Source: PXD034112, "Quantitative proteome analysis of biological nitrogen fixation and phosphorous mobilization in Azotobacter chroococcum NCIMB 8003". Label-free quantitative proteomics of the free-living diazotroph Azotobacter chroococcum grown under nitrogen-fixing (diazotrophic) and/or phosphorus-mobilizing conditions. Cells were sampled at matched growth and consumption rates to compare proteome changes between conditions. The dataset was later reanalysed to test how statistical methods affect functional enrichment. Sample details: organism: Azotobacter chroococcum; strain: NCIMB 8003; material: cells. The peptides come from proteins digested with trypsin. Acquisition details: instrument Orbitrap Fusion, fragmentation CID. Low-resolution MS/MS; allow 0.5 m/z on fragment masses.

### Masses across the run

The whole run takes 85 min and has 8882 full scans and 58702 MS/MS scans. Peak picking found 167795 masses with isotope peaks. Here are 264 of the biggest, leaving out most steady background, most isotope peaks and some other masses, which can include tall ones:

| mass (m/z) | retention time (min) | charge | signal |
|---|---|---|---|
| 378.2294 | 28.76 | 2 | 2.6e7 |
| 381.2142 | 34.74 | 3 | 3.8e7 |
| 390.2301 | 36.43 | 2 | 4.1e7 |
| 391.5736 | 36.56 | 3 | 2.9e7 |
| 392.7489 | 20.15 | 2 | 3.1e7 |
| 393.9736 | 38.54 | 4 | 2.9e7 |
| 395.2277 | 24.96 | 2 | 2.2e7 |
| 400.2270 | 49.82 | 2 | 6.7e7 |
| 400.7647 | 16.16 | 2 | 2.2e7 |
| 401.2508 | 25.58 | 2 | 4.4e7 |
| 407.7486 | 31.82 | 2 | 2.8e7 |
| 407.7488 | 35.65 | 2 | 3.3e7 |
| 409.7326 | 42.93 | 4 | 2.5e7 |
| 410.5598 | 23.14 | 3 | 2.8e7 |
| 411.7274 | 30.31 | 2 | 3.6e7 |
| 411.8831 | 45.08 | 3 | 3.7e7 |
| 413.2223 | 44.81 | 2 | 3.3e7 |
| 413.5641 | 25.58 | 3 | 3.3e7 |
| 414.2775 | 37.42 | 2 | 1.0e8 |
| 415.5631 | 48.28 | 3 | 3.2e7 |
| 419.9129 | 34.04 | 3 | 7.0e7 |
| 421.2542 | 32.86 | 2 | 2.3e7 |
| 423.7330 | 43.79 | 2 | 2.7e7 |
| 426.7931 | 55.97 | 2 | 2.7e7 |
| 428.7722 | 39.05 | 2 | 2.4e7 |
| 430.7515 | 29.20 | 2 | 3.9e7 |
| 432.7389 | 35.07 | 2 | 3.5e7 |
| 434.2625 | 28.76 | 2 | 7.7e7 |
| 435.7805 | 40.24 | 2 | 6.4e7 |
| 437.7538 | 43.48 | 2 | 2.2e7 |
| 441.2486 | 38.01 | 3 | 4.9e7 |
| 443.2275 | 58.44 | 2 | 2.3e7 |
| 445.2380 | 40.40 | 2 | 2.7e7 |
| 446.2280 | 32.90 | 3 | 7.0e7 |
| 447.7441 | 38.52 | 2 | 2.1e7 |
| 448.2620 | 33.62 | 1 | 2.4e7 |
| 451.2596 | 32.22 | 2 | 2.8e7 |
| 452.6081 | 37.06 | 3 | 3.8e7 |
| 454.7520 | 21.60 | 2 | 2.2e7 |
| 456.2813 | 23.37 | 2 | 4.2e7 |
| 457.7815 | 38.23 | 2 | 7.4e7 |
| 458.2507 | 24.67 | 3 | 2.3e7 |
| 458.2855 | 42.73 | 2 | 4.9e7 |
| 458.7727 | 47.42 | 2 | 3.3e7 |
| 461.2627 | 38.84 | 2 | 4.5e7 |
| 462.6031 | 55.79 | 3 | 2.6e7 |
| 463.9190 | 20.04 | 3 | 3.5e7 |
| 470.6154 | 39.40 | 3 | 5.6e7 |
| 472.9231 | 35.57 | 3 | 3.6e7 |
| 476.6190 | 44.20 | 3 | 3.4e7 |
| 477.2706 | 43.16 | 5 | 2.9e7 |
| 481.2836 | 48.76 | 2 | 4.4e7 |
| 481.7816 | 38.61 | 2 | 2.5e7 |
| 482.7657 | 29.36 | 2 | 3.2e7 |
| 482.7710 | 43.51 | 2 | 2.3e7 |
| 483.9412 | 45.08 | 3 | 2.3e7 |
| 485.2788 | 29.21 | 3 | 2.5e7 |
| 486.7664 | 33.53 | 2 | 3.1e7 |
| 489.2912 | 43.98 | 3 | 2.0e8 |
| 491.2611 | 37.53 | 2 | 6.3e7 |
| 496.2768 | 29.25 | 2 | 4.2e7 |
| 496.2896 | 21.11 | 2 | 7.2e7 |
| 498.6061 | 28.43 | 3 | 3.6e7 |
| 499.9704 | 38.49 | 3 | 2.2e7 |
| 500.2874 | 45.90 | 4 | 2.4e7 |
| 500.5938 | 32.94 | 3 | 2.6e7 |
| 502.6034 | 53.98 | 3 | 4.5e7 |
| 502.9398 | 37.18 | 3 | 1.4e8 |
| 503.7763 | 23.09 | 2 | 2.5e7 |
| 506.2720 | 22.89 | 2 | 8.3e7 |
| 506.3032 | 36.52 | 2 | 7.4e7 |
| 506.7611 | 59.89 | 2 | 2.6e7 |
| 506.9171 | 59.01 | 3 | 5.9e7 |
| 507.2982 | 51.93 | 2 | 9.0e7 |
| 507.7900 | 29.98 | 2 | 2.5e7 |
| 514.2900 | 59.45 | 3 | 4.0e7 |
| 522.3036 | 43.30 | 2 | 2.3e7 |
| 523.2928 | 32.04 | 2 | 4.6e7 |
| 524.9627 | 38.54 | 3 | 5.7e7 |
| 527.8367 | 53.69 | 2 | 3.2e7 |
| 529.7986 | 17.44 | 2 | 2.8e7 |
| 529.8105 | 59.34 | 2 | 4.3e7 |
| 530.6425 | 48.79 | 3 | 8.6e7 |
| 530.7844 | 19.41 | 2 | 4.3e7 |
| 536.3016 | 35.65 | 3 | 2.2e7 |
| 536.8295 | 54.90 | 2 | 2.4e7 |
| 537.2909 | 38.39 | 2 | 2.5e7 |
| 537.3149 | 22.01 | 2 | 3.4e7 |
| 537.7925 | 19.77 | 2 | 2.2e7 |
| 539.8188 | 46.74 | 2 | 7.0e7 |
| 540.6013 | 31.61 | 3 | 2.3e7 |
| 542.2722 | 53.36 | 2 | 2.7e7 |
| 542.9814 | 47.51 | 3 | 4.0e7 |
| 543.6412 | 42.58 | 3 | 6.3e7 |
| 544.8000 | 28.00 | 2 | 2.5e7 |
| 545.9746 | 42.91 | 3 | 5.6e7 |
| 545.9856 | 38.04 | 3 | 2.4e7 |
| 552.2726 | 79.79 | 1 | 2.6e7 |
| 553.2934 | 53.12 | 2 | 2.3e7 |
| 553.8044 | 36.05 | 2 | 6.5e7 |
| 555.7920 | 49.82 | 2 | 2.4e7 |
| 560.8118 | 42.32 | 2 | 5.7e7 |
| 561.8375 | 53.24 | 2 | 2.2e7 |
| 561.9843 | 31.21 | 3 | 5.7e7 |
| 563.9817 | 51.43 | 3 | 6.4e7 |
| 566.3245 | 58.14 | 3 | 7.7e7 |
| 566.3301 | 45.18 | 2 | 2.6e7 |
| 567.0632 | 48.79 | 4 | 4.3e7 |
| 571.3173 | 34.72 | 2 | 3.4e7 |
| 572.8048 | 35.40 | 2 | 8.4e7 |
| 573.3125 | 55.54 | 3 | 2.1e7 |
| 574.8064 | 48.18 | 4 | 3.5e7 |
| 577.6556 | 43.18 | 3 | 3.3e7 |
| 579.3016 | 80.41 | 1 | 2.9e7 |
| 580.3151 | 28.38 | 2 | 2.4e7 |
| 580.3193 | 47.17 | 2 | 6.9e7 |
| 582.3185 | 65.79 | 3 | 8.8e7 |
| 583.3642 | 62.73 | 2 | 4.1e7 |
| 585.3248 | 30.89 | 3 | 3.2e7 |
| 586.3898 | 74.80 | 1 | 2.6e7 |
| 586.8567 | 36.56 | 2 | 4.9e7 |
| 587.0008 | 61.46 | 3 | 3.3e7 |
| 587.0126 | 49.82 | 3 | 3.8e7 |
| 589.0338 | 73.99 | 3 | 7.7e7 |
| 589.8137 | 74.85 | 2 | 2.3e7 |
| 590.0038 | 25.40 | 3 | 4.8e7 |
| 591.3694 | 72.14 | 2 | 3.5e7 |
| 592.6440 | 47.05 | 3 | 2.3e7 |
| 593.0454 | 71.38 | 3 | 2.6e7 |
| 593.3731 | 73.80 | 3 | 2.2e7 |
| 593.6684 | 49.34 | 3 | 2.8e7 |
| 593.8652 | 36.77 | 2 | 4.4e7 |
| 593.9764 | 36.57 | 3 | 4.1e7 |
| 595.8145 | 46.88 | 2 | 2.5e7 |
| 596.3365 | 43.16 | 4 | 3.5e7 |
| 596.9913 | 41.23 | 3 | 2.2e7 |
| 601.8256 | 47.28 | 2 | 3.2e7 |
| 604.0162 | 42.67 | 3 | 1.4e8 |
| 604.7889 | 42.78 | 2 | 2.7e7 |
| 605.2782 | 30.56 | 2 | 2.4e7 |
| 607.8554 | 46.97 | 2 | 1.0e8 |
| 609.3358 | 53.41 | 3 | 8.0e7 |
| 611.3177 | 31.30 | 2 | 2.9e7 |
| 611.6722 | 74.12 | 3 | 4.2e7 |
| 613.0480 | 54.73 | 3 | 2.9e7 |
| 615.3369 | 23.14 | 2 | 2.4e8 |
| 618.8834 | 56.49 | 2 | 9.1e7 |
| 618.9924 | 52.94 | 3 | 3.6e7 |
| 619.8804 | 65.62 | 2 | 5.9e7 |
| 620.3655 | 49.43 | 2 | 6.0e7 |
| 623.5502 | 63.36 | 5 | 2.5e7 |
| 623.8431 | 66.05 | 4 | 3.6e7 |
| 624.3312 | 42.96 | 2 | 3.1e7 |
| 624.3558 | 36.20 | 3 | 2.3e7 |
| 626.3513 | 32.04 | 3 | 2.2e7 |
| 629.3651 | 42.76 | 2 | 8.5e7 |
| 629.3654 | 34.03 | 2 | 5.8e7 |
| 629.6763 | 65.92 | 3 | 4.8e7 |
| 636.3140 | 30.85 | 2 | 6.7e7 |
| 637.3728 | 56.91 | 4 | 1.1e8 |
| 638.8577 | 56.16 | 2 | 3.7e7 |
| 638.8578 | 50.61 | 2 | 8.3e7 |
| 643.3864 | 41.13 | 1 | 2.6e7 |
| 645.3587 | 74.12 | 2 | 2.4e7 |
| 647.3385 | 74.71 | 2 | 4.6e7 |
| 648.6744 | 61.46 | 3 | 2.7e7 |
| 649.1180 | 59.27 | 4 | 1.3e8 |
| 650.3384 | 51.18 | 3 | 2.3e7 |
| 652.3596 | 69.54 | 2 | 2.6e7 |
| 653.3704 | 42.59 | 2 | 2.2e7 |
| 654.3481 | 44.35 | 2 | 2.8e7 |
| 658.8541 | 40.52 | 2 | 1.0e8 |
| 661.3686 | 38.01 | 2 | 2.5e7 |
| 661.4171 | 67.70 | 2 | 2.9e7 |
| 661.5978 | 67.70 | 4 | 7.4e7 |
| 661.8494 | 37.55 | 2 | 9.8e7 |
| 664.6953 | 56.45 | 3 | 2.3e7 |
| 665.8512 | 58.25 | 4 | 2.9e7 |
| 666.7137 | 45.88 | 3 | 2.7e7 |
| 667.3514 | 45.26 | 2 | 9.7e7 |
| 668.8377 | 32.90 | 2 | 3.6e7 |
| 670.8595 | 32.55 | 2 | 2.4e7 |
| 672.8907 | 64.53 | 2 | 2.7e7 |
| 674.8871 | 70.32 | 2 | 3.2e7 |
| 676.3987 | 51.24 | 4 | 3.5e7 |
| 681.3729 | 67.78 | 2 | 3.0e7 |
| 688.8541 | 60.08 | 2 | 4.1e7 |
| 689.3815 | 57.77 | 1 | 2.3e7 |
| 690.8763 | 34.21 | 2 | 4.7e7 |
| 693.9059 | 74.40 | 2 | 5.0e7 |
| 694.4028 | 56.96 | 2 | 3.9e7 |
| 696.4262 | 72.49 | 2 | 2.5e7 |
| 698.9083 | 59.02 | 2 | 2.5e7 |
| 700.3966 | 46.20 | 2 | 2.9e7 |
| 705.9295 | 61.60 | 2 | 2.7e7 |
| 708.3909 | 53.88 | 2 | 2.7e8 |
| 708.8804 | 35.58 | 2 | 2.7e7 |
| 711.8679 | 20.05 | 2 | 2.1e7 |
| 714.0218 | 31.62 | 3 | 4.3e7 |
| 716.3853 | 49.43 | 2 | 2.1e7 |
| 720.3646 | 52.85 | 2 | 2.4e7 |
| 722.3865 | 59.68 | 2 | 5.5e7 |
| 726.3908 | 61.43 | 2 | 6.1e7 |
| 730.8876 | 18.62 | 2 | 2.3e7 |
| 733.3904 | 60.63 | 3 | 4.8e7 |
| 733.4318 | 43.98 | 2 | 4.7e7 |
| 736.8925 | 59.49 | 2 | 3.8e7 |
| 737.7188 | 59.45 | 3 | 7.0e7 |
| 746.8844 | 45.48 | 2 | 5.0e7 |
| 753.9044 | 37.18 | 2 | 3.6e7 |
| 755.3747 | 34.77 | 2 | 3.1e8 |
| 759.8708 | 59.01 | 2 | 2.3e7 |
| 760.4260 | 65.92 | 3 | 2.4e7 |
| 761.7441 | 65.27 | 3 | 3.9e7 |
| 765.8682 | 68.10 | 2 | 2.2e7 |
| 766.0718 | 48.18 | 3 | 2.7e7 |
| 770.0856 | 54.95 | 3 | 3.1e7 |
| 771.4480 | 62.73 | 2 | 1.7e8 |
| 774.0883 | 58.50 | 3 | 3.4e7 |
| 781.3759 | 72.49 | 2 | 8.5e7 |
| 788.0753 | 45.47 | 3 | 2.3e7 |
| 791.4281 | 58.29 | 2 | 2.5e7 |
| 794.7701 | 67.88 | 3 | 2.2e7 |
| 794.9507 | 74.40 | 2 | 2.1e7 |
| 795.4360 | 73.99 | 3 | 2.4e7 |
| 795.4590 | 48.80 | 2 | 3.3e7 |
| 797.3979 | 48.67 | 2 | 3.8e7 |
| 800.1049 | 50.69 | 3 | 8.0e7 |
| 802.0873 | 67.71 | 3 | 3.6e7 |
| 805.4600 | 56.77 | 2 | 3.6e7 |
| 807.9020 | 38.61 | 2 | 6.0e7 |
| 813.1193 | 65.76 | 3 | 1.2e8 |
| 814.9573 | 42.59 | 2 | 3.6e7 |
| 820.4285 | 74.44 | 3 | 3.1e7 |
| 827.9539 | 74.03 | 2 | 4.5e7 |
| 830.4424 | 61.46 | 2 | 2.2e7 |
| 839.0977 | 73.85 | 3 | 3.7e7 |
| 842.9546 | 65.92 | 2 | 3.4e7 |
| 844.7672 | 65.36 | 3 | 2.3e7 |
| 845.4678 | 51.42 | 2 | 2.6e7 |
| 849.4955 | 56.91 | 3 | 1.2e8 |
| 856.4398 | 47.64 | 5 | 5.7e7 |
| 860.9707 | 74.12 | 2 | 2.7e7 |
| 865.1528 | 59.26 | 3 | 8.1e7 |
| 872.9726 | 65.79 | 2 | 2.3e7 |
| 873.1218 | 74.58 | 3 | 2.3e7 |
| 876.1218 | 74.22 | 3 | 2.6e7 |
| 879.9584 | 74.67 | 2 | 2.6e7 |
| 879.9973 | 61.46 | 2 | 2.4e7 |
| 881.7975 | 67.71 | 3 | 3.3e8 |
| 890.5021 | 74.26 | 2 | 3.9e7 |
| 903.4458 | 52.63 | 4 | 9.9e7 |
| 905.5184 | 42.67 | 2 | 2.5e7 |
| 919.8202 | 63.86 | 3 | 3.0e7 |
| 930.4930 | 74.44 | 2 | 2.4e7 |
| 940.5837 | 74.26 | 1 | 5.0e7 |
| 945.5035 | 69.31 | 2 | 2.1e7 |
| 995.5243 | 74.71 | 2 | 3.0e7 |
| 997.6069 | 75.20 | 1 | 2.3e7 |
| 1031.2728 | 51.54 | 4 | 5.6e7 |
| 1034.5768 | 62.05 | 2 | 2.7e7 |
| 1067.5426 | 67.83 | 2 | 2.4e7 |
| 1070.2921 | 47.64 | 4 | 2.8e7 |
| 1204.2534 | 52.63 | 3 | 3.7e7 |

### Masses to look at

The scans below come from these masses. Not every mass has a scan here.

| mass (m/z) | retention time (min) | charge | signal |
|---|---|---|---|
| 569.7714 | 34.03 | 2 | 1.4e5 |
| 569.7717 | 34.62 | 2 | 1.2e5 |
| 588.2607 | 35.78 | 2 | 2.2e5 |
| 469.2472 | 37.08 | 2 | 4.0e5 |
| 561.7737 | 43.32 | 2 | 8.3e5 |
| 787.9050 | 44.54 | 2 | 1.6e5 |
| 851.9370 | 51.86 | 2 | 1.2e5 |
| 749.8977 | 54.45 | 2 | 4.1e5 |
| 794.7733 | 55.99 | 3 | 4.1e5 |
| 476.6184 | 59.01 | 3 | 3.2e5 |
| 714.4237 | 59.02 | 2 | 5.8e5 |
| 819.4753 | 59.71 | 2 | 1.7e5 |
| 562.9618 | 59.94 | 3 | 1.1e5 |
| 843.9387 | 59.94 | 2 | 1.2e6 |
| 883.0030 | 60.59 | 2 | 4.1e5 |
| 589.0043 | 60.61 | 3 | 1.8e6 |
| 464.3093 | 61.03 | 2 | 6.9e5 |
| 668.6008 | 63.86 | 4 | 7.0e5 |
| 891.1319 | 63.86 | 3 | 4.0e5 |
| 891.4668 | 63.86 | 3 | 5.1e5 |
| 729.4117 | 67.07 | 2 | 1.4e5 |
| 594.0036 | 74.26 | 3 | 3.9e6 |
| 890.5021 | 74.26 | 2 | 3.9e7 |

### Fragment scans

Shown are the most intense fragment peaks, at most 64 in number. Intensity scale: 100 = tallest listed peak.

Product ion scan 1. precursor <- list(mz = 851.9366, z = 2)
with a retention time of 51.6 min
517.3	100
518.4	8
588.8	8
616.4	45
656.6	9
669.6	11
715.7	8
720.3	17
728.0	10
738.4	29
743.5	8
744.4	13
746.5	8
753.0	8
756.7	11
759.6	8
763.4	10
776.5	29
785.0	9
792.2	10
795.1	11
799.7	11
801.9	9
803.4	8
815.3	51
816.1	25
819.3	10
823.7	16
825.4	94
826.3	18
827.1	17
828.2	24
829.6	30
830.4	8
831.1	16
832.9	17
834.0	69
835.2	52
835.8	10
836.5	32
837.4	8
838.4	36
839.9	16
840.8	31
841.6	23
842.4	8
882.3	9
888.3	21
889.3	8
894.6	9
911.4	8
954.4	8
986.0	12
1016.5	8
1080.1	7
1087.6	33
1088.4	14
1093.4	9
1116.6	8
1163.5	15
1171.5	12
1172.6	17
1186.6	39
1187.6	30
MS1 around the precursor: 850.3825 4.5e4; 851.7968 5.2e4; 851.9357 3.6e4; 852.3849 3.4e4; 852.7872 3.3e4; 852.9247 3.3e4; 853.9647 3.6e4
Labelled peaks:
517.3  y5
518.4  y5 isotope
616.4  y6
744.4  y7
815.3  y8
816.1  y8 isotope
823.7  y15²⁺
888.3  b8
889.3  b8 isotope
1087.6  b10
1088.4  b10 isotope
1171.5  y11
1186.6  b11
1187.6  b11 isotope
Possible sequences:
#1 GM[Oxidation]EVVDQIAQVPTGSR - 90%

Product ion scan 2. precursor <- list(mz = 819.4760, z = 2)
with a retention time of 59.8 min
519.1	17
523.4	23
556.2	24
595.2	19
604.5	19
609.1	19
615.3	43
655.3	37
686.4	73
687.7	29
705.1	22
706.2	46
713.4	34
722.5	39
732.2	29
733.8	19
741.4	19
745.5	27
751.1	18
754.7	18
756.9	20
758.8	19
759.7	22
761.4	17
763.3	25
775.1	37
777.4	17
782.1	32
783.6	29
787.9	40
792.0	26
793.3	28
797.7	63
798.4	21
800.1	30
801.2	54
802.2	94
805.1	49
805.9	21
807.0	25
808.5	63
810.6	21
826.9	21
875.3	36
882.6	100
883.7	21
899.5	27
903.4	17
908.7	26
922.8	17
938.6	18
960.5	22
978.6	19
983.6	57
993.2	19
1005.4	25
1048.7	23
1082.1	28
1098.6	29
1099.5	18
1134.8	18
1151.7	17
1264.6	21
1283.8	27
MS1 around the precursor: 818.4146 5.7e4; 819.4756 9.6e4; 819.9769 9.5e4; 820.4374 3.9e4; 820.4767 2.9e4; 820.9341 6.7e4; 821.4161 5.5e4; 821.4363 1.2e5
Labelled peaks:
615.3  y6
655.3  b7
686.4  y7
810.6  prec-H2O²⁺
882.6  y9
883.7  y9 isotope
983.6  y10
1005.4  b11-H2O
1098.6  y11
1099.5  y11 isotope
1151.7  b13
1264.6  b14
1283.8  y13
Possible sequences:
#1 LLGAGQDTPVAGAILNK - 99%

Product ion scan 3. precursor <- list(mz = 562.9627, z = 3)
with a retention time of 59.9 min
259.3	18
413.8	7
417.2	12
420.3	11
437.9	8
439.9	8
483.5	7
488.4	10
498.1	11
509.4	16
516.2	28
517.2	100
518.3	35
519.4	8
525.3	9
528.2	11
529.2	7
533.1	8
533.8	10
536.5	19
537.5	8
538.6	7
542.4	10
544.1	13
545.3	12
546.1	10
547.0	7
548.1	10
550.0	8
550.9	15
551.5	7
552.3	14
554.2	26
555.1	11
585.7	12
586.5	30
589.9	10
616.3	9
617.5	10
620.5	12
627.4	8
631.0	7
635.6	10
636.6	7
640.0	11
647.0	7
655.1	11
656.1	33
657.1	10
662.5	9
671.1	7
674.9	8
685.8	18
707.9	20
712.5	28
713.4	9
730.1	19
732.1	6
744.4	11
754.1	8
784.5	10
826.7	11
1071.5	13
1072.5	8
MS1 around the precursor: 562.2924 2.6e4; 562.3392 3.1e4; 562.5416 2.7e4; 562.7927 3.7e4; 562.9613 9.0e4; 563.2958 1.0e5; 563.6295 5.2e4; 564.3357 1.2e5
Compared with scan 1, this peptide measures about 15.99 Da lighter. Shared peaks include scan 1's y5, y6 and y7. Shifted by that mass: scan 1's b10 to 1071.5.
Labelled peaks:
259.3  y5²⁺
417.2  b4
420.3  y4
516.2  b5
517.2  y5
518.3  y5 isotope
536.5  b10²⁺
585.7  b11²⁺
586.5  y11²⁺
616.3  y6
685.8  y13²⁺
744.4  y7
1071.5  b10
1072.5  b10 isotope
Possible sequences:
#1 GMEVVDQIAQVPTGSR - 99%

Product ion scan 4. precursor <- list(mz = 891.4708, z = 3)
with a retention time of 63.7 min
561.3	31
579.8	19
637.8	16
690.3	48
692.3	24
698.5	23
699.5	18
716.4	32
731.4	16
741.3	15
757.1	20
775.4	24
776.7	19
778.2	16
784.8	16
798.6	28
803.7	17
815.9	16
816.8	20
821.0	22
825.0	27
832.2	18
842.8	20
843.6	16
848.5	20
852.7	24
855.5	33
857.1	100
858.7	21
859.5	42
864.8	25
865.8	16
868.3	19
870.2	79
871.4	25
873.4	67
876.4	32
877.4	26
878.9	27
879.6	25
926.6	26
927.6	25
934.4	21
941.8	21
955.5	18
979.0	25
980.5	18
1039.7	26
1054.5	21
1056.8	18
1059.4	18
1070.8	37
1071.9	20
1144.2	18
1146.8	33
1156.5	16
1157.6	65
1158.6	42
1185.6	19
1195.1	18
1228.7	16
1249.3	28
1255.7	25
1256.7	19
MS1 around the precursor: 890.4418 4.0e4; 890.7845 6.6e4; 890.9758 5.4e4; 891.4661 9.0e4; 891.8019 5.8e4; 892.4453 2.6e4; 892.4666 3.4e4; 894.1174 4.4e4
Labelled peaks:
561.3  y4
690.3  y5
716.4  b6
857.1  b16-H2O²⁺
873.4  y15²⁺
926.6  b8
1039.7  b9
1070.8  y19²⁺
1144.2  y20²⁺
1157.6  y9
1158.6  y9 isotope
1228.7  y10
1249.3  b22²⁺
1255.7  b11
1256.7  b11 isotope
Possible sequences:
#1 ERVFIAPLLSESTASENHESIWR selected as M+1 - 99%

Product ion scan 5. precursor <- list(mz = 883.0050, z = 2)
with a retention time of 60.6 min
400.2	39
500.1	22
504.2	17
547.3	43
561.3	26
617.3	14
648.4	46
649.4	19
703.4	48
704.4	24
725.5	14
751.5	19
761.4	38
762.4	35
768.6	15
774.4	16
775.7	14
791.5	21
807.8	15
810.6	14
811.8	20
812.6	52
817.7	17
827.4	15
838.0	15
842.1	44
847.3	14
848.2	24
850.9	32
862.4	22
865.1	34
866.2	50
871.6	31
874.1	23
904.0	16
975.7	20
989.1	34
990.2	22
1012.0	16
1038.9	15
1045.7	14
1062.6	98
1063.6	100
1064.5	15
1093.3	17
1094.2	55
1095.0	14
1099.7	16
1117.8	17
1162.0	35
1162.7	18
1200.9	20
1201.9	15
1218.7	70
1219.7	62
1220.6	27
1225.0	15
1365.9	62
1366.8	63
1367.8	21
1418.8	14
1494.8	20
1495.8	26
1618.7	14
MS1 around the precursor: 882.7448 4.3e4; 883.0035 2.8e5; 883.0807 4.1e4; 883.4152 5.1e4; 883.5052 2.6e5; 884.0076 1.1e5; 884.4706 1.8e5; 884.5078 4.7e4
Labelled peaks:
400.2  b4
547.3  y5 or b5
648.4  y6
649.4  y6 isotope
703.4  b7
704.4  b7 isotope
761.4  y7
874.1  prec-H2O²⁺
975.7  y9
1062.6  y10
1099.7  b11-H2O
1117.8  b11
1218.7  y12
1219.7  y12 isotope
1365.9  y13
1366.8  y13 isotope
1418.8  b14
1494.8  y14
Possible sequences:
#1 AAKEFGVSTILTTVAEK - 99%

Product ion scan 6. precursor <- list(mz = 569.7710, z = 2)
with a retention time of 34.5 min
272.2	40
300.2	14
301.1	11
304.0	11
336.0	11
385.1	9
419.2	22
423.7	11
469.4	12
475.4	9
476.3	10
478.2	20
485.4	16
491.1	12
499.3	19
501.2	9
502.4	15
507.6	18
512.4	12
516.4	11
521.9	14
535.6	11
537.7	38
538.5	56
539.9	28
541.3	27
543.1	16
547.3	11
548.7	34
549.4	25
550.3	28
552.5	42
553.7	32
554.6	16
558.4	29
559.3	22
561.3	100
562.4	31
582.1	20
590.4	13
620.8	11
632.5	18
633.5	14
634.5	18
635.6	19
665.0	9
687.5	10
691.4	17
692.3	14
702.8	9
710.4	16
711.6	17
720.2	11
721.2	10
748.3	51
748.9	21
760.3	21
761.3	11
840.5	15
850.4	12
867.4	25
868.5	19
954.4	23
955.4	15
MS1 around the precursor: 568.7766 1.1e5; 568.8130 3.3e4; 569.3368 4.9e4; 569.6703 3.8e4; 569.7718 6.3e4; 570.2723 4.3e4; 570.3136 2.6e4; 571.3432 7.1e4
Labelled peaks:
272.2  y2 or a3
300.2  b3
419.2  y3
582.1  y4
710.4  y5
720.2  b6
850.4  b7-NH3
867.4  b7
954.4  y7
955.4  y7 isotope
Possible sequences:
#1 ALDEQYM[Oxidation]PR - 99%

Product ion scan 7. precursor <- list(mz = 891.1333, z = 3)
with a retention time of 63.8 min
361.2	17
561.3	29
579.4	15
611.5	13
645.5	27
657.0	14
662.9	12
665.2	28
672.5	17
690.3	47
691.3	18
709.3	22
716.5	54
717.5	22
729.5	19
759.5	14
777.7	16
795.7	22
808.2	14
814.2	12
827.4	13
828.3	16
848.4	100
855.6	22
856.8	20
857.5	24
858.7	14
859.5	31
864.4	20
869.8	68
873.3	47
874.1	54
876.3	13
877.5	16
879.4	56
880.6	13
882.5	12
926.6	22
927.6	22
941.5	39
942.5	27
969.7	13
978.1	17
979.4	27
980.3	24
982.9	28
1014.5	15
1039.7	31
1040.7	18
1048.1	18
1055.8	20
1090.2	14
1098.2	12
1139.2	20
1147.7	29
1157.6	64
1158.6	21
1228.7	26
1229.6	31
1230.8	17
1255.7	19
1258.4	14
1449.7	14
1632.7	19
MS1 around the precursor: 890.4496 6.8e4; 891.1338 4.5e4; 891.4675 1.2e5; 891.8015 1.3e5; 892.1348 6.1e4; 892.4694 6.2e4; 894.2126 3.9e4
Labelled peaks:
361.2  y2
561.3  y4
579.4  y9²⁺
645.5  b5
665.2  y11²⁺
690.3  y5
691.3  y5 isotope
709.3  y12²⁺
716.5  b6
717.5  b6 isotope
827.4  y6
848.4  y22³⁺
864.4  y15-H2O²⁺
873.3  y15²⁺
926.6  b8
941.5  y7
942.5  y7 isotope
1039.7  b9
1040.7  b9 isotope
1157.6  y9
1158.6  y9 isotope
1228.7  y10
1255.7  b11
1632.7  y14
Possible sequences:
#1 ERVFIAPLLSESTASENHESIWR - 99%

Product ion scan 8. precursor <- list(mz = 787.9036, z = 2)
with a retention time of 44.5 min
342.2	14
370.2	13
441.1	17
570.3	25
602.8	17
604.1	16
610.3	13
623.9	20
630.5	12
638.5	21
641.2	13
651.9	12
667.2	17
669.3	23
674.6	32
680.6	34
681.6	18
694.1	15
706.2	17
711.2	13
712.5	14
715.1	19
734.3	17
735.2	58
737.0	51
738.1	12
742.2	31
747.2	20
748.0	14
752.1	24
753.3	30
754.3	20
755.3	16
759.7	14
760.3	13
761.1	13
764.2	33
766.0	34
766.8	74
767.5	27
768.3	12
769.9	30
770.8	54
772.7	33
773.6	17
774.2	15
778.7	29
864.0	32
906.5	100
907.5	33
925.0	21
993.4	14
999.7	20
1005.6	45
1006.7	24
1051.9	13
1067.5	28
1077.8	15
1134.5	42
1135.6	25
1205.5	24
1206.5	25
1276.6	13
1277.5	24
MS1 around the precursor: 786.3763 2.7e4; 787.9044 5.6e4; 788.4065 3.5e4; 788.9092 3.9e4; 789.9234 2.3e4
Labelled peaks:
342.2  a5
370.2  b5
441.1  b6
570.3  b7
669.3  b8
674.6  y13²⁺
735.2  y6
906.5  y8
907.5  y8 isotope
1005.6  y9
1006.7  y9 isotope
1134.5  y10
1135.6  y10 isotope
1205.5  y11
1276.6  y12
Possible sequences:
#1 VGAAAAEVNGEWTATK - 99%

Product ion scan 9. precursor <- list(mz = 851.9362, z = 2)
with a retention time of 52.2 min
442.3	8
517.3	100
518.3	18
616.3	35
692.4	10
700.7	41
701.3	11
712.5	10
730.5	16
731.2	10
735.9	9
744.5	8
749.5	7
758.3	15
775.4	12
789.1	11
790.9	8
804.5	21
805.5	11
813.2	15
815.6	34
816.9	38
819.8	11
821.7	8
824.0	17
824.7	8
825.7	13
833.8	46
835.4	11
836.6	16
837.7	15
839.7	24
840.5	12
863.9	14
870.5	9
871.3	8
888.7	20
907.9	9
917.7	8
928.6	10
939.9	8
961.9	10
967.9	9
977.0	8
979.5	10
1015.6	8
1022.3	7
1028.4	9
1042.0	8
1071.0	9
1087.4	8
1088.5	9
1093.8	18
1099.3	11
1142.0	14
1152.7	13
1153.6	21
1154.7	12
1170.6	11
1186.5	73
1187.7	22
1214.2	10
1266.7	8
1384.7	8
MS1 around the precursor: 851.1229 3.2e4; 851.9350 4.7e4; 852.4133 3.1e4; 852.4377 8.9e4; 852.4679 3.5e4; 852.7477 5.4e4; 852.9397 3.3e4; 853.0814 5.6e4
Same precursor as scan 1. The peaks in common include that scan's b10, b11, y5, y6, y7 and y8.
Labelled peaks:
517.3  y5
518.3  y5 isotope
616.3  y6
744.5  y7
758.3  b7-NH3
775.4  b7
815.6  y8
870.5  b8-H2O
928.6  y9
1087.4  b10
1153.6  y11-H2O
1154.7  y11-H2O isotope
1186.5  b11
1187.7  b11 isotope
1266.7  b12-NH3
1384.7  b13
Possible sequences:
#1 GM[Oxidation]EVVDQIAQVPTGSR - 90%

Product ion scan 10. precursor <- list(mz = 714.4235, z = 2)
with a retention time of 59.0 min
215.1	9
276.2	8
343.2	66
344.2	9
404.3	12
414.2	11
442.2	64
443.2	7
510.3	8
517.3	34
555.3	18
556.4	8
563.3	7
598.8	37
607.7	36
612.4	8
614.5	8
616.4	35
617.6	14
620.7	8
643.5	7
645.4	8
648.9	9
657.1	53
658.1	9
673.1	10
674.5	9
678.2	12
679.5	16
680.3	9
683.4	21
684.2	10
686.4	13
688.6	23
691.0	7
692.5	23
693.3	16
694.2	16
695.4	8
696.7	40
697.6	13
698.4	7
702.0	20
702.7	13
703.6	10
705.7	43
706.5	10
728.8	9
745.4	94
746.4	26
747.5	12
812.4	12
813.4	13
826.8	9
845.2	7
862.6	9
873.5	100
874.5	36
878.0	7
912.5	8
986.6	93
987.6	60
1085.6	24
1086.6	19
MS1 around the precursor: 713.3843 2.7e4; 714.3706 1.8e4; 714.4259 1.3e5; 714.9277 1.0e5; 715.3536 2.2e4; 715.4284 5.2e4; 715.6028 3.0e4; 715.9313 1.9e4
Labelled peaks:
215.1  b2
276.2  y2
343.2  b3
404.3  y3
414.2  a4
442.2  b4
443.2  b4 isotope
517.3  y4
555.3  b5
556.4  b5 isotope
607.7  y10²⁺
616.4  y5
617.6  y5 isotope
657.1  y11²⁺
683.4  b6
684.2  b6 isotope
705.7  prec-H2O²⁺
745.4  y6
746.4  y6 isotope
812.4  b7
873.5  y7
874.5  y7 isotope
986.6  y8
987.6  y8 isotope
1085.6  y9
1086.6  y9 isotope
Possible sequences:
#1 DVQVLKEVLQTR - 99%

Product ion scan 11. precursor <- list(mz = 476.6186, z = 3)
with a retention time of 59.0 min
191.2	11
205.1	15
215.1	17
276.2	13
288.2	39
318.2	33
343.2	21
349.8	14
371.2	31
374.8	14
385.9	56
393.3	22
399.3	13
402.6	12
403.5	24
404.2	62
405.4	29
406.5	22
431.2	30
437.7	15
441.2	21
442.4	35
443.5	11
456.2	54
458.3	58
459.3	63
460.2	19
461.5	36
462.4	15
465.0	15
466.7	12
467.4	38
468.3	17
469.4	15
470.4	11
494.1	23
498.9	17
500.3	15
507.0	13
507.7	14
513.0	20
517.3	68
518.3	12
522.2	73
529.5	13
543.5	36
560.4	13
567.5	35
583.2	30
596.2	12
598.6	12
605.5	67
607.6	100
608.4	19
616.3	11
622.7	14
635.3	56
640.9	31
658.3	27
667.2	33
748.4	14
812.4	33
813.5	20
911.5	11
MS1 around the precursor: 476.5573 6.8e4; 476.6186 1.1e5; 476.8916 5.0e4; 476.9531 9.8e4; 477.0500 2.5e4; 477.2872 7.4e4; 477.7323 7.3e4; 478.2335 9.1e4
The same neutral mass as scan 10, in a different charge state and at about the same time. Shared peaks include scan 10's b3, b4, b7, y2, y3, y4, y5 and y10²⁺.
Labelled peaks:
215.1  b2
276.2  y2
343.2  b3
404.2  y3
405.4  y10³⁺
442.4  b4
443.5  b4 isotope
456.2  b8²⁺
494.1  y8²⁺
500.3  y4-NH3
513.0  b9²⁺
517.3  y4
518.3  y4 isotope
543.5  y9²⁺
607.6  y10²⁺
616.3  y5
812.4  b7
813.5  b7 isotope
911.5  b8
Possible sequences:
#1 DVQVLKEVLQTR - 99%

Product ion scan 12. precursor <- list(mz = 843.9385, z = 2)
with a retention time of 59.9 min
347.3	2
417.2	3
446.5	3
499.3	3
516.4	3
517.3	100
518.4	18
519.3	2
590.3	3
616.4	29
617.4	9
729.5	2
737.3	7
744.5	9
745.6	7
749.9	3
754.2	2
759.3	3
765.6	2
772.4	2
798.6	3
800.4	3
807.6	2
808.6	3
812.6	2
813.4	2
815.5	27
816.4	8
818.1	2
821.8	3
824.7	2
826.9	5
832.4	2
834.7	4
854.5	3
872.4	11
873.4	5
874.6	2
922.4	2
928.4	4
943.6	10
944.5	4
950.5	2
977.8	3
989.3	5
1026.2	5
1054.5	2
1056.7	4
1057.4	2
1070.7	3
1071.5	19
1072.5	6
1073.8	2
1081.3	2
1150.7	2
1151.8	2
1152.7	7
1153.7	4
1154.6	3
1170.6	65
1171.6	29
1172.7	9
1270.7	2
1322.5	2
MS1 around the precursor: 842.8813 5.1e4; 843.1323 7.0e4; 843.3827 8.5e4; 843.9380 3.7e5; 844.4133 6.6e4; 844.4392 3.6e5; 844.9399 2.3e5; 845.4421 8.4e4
Same neutral mass as scan 3, at another charge and at about the same time. Shared peaks include that scan's b4, b10, y5, y6 and y7.
Labelled peaks:
417.2  b4
499.3  y5-H2O
517.3  y5
518.4  y5 isotope
616.4  y6
617.4  y6 isotope
744.5  y7
749.9  y14²⁺
759.3  b7
815.5  y8
816.4  y8 isotope
854.5  b8-H2O
872.4  b8
873.4  b8 isotope
943.6  b9
944.5  b9 isotope
1054.5  b10-NH3
1056.7  y10
1071.5  b10
1072.5  b10 isotope
1152.7  b11-H2O
1153.7  b11-H2O isotope
1170.6  b11
1171.6  y11
1172.7  y11 isotope
1270.7  y12
Possible sequences:
#1 GMEVVDQIAQVPTGSR - 99%

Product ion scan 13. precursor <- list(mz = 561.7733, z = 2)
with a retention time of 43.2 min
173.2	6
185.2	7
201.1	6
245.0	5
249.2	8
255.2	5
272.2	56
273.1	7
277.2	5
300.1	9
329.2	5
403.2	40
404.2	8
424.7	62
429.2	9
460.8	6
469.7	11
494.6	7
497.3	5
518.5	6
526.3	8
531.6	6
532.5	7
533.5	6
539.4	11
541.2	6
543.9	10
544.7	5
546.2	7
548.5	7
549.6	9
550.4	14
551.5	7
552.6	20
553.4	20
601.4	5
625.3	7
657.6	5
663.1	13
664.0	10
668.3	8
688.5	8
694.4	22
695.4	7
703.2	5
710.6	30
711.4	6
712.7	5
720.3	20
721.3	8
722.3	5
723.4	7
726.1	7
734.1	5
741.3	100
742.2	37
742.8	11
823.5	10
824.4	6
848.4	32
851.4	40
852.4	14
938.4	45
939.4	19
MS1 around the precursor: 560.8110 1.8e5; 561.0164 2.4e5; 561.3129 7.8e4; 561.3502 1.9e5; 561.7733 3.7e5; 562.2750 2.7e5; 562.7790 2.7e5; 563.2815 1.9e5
Compared with scan 6, the neutral mass is about 16.00 Da lighter. The peaks in common include that scan's b3 and b6. Moved by the same mass: scan 6's b7 to 851.4, y3 to 403.2, y5 to 694.4, y7 to 938.4.
Labelled peaks:
185.2  b2
255.2  y2-NH3
272.2  y2 or a3
300.1  b3
403.2  y3
404.2  y3 isotope
429.2  b4
469.7  y7²⁺
526.3  y8²⁺
552.6  prec-H2O²⁺
694.4  y5
695.4  y5 isotope
703.2  b6-NH3
720.3  b6
721.3  b6 isotope
823.5  y6
824.4  y6 isotope
851.4  b7
852.4  b7 isotope
938.4  y7
939.4  y7 isotope
Possible sequences:
#1 ALDEQYMPR - 99%

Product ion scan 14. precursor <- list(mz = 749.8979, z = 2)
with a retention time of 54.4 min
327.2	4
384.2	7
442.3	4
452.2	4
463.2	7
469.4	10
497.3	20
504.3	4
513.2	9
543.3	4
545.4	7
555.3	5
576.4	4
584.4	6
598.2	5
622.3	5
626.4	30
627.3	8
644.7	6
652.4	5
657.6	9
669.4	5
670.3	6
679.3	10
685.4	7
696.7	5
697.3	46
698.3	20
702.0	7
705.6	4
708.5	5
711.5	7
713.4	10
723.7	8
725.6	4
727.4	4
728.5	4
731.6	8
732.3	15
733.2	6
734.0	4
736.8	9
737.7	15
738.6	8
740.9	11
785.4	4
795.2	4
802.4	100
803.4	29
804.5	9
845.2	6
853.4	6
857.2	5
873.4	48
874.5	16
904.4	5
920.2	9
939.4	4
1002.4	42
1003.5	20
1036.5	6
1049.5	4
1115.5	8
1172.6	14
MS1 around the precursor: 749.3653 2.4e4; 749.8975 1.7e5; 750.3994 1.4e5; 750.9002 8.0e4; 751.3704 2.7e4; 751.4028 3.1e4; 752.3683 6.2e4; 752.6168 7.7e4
Labelled peaks:
327.2  b4
384.2  b5
463.2  y3
469.4  a6
497.3  b6
576.4  y4
622.3  y11²⁺
626.4  b7
627.3  b7 isotope
669.4  a8
679.3  b8-H2O
697.3  b8
698.3  b8 isotope
740.9  prec-H2O²⁺
785.4  y6-NH3
802.4  y6
803.4  y6 isotope
873.4  y7
874.5  y7 isotope
1002.4  y8
1003.5  y8 isotope
1036.5  b11
1115.5  y9
1172.6  y10
Possible sequences:
#1 ALAAGLEAPELC[Carbamidomethyl]QR - 99%

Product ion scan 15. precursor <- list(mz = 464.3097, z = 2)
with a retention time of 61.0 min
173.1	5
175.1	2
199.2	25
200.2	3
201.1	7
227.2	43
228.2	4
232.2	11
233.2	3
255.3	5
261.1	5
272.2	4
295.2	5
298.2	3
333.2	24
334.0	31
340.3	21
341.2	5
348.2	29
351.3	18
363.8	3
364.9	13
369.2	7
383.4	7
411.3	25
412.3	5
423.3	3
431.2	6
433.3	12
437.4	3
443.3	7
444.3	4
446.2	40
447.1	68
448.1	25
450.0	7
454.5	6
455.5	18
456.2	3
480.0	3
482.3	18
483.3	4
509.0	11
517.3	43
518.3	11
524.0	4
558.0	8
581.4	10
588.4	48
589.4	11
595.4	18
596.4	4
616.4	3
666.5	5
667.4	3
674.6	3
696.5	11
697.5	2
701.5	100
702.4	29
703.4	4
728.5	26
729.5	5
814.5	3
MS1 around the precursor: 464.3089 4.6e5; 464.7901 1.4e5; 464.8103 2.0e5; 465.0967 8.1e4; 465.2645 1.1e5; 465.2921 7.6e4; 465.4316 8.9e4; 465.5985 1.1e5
Labelled peaks:
175.1  y1
199.2  a2
227.2  b2
232.2  y2
333.2  y3
340.3  b3
351.3  y7²⁺
383.4  a4
411.3  b4
412.3  b4 isotope
446.2  y4
455.5  prec-H2O²⁺
482.3  b5
483.3  b5 isotope
517.3  y5
518.3  y5 isotope
588.4  y6
589.4  y6 isotope
595.4  b6
596.4  b6 isotope
696.5  b7
697.5  b7 isotope
701.5  y7
702.4  y7 isotope
814.5  y8
Possible sequences:
#1 LLLAALTGR - 99%

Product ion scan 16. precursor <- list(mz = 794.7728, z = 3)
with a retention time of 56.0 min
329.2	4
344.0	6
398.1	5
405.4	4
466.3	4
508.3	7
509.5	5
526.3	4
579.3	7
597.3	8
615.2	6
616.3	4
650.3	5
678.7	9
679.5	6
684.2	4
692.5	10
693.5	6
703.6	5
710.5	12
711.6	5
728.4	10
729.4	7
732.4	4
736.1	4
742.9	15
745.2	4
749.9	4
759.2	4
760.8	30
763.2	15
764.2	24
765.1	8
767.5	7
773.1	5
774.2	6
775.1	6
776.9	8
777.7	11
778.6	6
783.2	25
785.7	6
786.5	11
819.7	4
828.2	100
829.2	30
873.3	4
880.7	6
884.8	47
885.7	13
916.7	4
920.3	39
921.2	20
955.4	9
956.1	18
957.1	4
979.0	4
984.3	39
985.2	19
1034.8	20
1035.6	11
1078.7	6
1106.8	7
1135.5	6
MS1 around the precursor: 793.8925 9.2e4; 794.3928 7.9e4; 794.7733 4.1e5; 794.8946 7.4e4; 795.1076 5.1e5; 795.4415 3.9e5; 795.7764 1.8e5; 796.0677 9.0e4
Labelled peaks:
526.3  b7-H2O
597.3  b8-H2O or b16-H2O²⁺
615.2  b8
678.7  y16²⁺
710.5  b9-H2O
711.6  b9-H2O isotope
728.4  b9
764.2  y18²⁺
767.5  b10-H2O
828.2  y20²⁺
884.8  y21²⁺
920.3  y22²⁺
955.4  y23²⁺
984.3  y24²⁺
1034.8  y25²⁺
1106.8  y27²⁺
Possible sequences:
#1 LGGSTGAAIGAGLGGAAGGAIANGIGDKK - 90%

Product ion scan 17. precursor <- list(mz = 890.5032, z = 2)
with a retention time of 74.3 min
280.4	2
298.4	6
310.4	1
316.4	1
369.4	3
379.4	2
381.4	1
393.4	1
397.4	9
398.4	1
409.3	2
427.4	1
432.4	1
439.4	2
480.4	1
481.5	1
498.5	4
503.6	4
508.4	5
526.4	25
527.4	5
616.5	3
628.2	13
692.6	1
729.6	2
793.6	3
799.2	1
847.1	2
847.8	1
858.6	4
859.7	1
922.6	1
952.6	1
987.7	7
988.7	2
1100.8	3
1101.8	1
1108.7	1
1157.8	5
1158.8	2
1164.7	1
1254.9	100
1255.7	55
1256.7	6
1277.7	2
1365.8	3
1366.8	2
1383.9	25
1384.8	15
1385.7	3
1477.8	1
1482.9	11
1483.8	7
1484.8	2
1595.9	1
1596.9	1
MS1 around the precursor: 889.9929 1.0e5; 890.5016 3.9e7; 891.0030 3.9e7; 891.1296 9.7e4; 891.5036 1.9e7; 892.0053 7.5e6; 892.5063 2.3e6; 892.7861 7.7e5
Labelled peaks:
280.4  b3-H2O
298.4  b3
369.4  a4
379.4  b4-H2O
397.4  b4
398.4  b4 isotope
432.4  y4
498.5  a5
508.4  b5-H2O
526.4  b5
527.4  b5 isotope
616.5  y6
628.2  y12²⁺
729.6  y7
793.6  b8
858.6  y8
859.7  y8 isotope
922.6  b9
987.7  y9
988.7  y9 isotope
1100.8  y10
1101.8  y10 isotope
1157.8  y11
1158.8  y11 isotope
1164.7  b11
1254.9  y12
1365.8  y13-H2O
1383.9  y13
1384.8  y13 isotope
1482.9  y14
1483.8  y14 isotope
Possible sequences:
#1 SPIVEPGLEELLAEGVK - 99%

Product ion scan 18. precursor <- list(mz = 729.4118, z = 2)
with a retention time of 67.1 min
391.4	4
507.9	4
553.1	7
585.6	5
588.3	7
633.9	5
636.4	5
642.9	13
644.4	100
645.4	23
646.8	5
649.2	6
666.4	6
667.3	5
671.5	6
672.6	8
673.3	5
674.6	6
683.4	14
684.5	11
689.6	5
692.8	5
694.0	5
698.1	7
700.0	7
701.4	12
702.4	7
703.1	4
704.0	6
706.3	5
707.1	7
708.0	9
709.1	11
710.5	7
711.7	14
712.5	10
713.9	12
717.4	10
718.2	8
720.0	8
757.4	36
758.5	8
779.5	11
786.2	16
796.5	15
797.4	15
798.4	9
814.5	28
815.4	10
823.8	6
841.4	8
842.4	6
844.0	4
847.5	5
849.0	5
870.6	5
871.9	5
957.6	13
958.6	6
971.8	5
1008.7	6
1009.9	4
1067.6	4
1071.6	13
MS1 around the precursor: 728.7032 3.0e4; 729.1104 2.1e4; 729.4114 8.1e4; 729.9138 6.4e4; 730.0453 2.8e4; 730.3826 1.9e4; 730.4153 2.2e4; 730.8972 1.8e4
Labelled peaks:
588.3  b6
644.4  y6
645.4  y6 isotope
683.4  b7-H2O
701.4  b7
702.4  b7 isotope
757.4  y7
758.5  y7 isotope
796.5  b8-H2O
797.4  b8-NH3
798.4  b8-NH3 isotope
814.5  b8
815.4  b8 isotope
870.6  y8
957.6  y9
958.6  y9 isotope
1067.6  b11
1071.6  y10
Possible sequences:
#1 SSLVNSLLPGVDTR - 99%

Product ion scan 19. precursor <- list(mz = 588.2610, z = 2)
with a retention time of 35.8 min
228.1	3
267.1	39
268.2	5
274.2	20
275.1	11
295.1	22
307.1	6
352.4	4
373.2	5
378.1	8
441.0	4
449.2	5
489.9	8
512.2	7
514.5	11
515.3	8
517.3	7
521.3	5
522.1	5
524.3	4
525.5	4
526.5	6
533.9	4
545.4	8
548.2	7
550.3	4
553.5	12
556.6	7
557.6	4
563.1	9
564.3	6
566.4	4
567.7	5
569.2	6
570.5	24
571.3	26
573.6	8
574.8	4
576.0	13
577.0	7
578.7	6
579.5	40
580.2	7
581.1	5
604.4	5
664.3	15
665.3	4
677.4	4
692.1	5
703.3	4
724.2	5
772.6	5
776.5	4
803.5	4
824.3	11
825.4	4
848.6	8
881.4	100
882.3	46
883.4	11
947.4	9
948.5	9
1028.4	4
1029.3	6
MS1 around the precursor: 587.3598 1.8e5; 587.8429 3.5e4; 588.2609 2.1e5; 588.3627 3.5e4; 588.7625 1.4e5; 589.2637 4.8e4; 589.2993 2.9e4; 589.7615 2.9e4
Labelled peaks:
267.1  a2
295.1  b2
307.1  y2
378.1  y3
449.2  y4
512.2  b4
579.5  prec-H2O²⁺
664.3  y6
665.3  y6 isotope
824.3  y7
825.4  y7 isotope
881.4  y8
882.3  y8 isotope
1028.4  y9
1029.3  b9
Possible sequences:
#1 FFGC[Carbamidomethyl]TNAAC[Carbamidomethyl]K - 99%

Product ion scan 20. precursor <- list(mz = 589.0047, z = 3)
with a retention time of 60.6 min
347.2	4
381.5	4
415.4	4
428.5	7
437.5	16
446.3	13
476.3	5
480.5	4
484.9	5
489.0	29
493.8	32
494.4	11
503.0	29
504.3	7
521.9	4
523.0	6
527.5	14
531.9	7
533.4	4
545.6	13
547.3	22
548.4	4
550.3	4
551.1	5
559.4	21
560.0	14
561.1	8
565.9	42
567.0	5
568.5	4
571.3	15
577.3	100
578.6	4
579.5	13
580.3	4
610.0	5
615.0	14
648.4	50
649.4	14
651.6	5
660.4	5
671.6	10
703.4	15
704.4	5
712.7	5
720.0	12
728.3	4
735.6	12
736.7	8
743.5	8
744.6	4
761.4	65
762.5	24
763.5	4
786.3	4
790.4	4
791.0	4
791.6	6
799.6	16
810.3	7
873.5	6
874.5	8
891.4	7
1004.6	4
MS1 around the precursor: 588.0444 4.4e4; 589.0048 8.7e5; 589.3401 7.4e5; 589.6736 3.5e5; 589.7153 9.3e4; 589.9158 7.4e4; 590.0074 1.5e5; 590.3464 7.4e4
Same neutral mass as scan 5, at another charge and at about the same time. Shared peaks include scan 5's b7, y6 and y7.
Labelled peaks:
347.2  y3
446.3  y4
493.8  b10-H2O²⁺
503.0  b10²⁺
531.9  y10²⁺
547.3  y5 or b5
559.4  b11²⁺
648.4  y6
649.4  y6 isotope
660.4  b13²⁺
703.4  b7
704.4  b7 isotope
743.5  y7-H2O
744.6  y7-H2O isotope
761.4  y7
762.5  y7 isotope
790.4  b8
873.5  b9-H2O
874.5  y8
891.4  b9
1004.6  b10
Possible sequences:
#1 AAKEFGVSTILTTVAEK - 99%

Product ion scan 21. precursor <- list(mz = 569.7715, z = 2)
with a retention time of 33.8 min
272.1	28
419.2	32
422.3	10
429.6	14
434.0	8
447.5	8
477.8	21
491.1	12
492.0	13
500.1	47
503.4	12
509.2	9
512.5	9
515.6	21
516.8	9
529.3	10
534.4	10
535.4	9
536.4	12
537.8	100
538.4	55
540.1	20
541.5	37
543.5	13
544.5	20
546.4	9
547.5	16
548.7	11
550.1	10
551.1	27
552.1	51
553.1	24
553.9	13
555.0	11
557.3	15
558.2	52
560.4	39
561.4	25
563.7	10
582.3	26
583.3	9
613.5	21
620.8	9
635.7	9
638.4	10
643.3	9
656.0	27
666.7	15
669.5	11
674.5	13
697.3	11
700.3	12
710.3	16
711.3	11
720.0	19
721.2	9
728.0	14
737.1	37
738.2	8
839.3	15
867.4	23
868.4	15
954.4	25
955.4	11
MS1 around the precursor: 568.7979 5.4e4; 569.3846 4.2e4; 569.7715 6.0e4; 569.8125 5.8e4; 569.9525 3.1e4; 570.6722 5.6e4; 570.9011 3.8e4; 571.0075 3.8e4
Same precursor as scan 6. Recurring here: that scan's b7, y3, y4, y5 and y7.
Labelled peaks:
272.1  y2 or a3
419.2  y3
477.8  y7²⁺
534.4  y8²⁺
557.3  b5
560.4  prec-H2O²⁺
582.3  y4
583.3  y4 isotope
710.3  y5
839.3  y6
867.4  b7
868.4  b7 isotope
954.4  y7
955.4  y7 isotope
Possible sequences:
#1 ALDEQYM[Oxidation]PR - 99%

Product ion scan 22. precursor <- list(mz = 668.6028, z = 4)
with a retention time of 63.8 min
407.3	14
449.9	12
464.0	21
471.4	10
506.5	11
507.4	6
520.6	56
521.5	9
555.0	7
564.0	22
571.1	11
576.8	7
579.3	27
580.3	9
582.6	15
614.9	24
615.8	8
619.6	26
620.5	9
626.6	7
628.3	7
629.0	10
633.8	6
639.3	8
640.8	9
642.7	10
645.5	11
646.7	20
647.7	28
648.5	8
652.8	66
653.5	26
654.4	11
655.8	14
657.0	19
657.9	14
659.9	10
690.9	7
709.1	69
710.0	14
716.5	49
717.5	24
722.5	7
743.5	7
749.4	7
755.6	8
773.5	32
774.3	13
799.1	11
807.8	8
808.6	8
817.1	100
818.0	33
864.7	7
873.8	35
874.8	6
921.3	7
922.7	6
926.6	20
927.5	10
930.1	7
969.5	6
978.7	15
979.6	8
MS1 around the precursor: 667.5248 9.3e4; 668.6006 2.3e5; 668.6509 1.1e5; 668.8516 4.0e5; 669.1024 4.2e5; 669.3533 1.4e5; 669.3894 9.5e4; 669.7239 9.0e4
The same neutral mass as scan 7, at another charge and at about the same time. Recurring here: scan 7's b5, b6, b8 and y12²⁺.
Labelled peaks:
407.3  b7²⁺
464.0  b8²⁺
471.4  y7²⁺
520.6  b9²⁺
564.0  b10²⁺
645.5  b5
652.8  y17³⁺
709.1  y12²⁺
716.5  b6
717.5  b6 isotope
722.5  b13²⁺
773.5  y13²⁺
817.1  y14²⁺
873.8  y15²⁺
926.6  b8
927.5  b8 isotope
930.1  y16²⁺
969.5  y17-H2O²⁺
978.7  y17²⁺
Possible sequences:
#1 ERVFIAPLLSESTASENHESIWR - 99%

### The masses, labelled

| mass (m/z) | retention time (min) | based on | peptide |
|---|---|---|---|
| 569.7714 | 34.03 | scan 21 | ALDEQYM[Oxidation]PR |
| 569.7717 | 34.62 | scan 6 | ALDEQYM[Oxidation]PR |
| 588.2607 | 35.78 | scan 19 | FFGC[Carbamidomethyl]TNAAC[Carbamidomethyl]K |
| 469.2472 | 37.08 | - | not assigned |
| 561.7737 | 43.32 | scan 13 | ALDEQYMPR |
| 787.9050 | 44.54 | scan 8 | VGAAAAEVNGEWTATK |
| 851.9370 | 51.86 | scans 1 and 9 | GM[Oxidation]EVVDQIAQVPTGSR |
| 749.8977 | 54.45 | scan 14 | ALAAGLEAPELC[Carbamidomethyl]QR |
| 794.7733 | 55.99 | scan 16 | LGGSTGAAIGAGLGGAAGGAIANGIGDKK |
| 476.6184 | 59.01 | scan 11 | DVQVLKEVLQTR |
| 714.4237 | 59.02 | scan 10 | DVQVLKEVLQTR |
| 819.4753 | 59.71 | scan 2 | LLGAGQDTPVAGAILNK |
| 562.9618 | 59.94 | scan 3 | GMEVVDQIAQVPTGSR |
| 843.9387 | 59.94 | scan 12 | GMEVVDQIAQVPTGSR |
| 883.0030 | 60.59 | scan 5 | AAKEFGVSTILTTVAEK |
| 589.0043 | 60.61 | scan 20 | AAKEFGVSTILTTVAEK |
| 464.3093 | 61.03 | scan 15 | LLLAALTGR |
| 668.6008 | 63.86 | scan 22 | ERVFIAPLLSESTASENHESIWR |
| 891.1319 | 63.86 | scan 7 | ERVFIAPLLSESTASENHESIWR |
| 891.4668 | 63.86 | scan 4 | ERVFIAPLLSESTASENHESIWR selected as M+1 |
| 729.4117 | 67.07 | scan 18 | SSLVNSLLPGVDTR |
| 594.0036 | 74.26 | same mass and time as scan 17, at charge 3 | SPIVEPGLEELLAEGVK |
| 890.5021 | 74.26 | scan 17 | SPIVEPGLEELLAEGVK |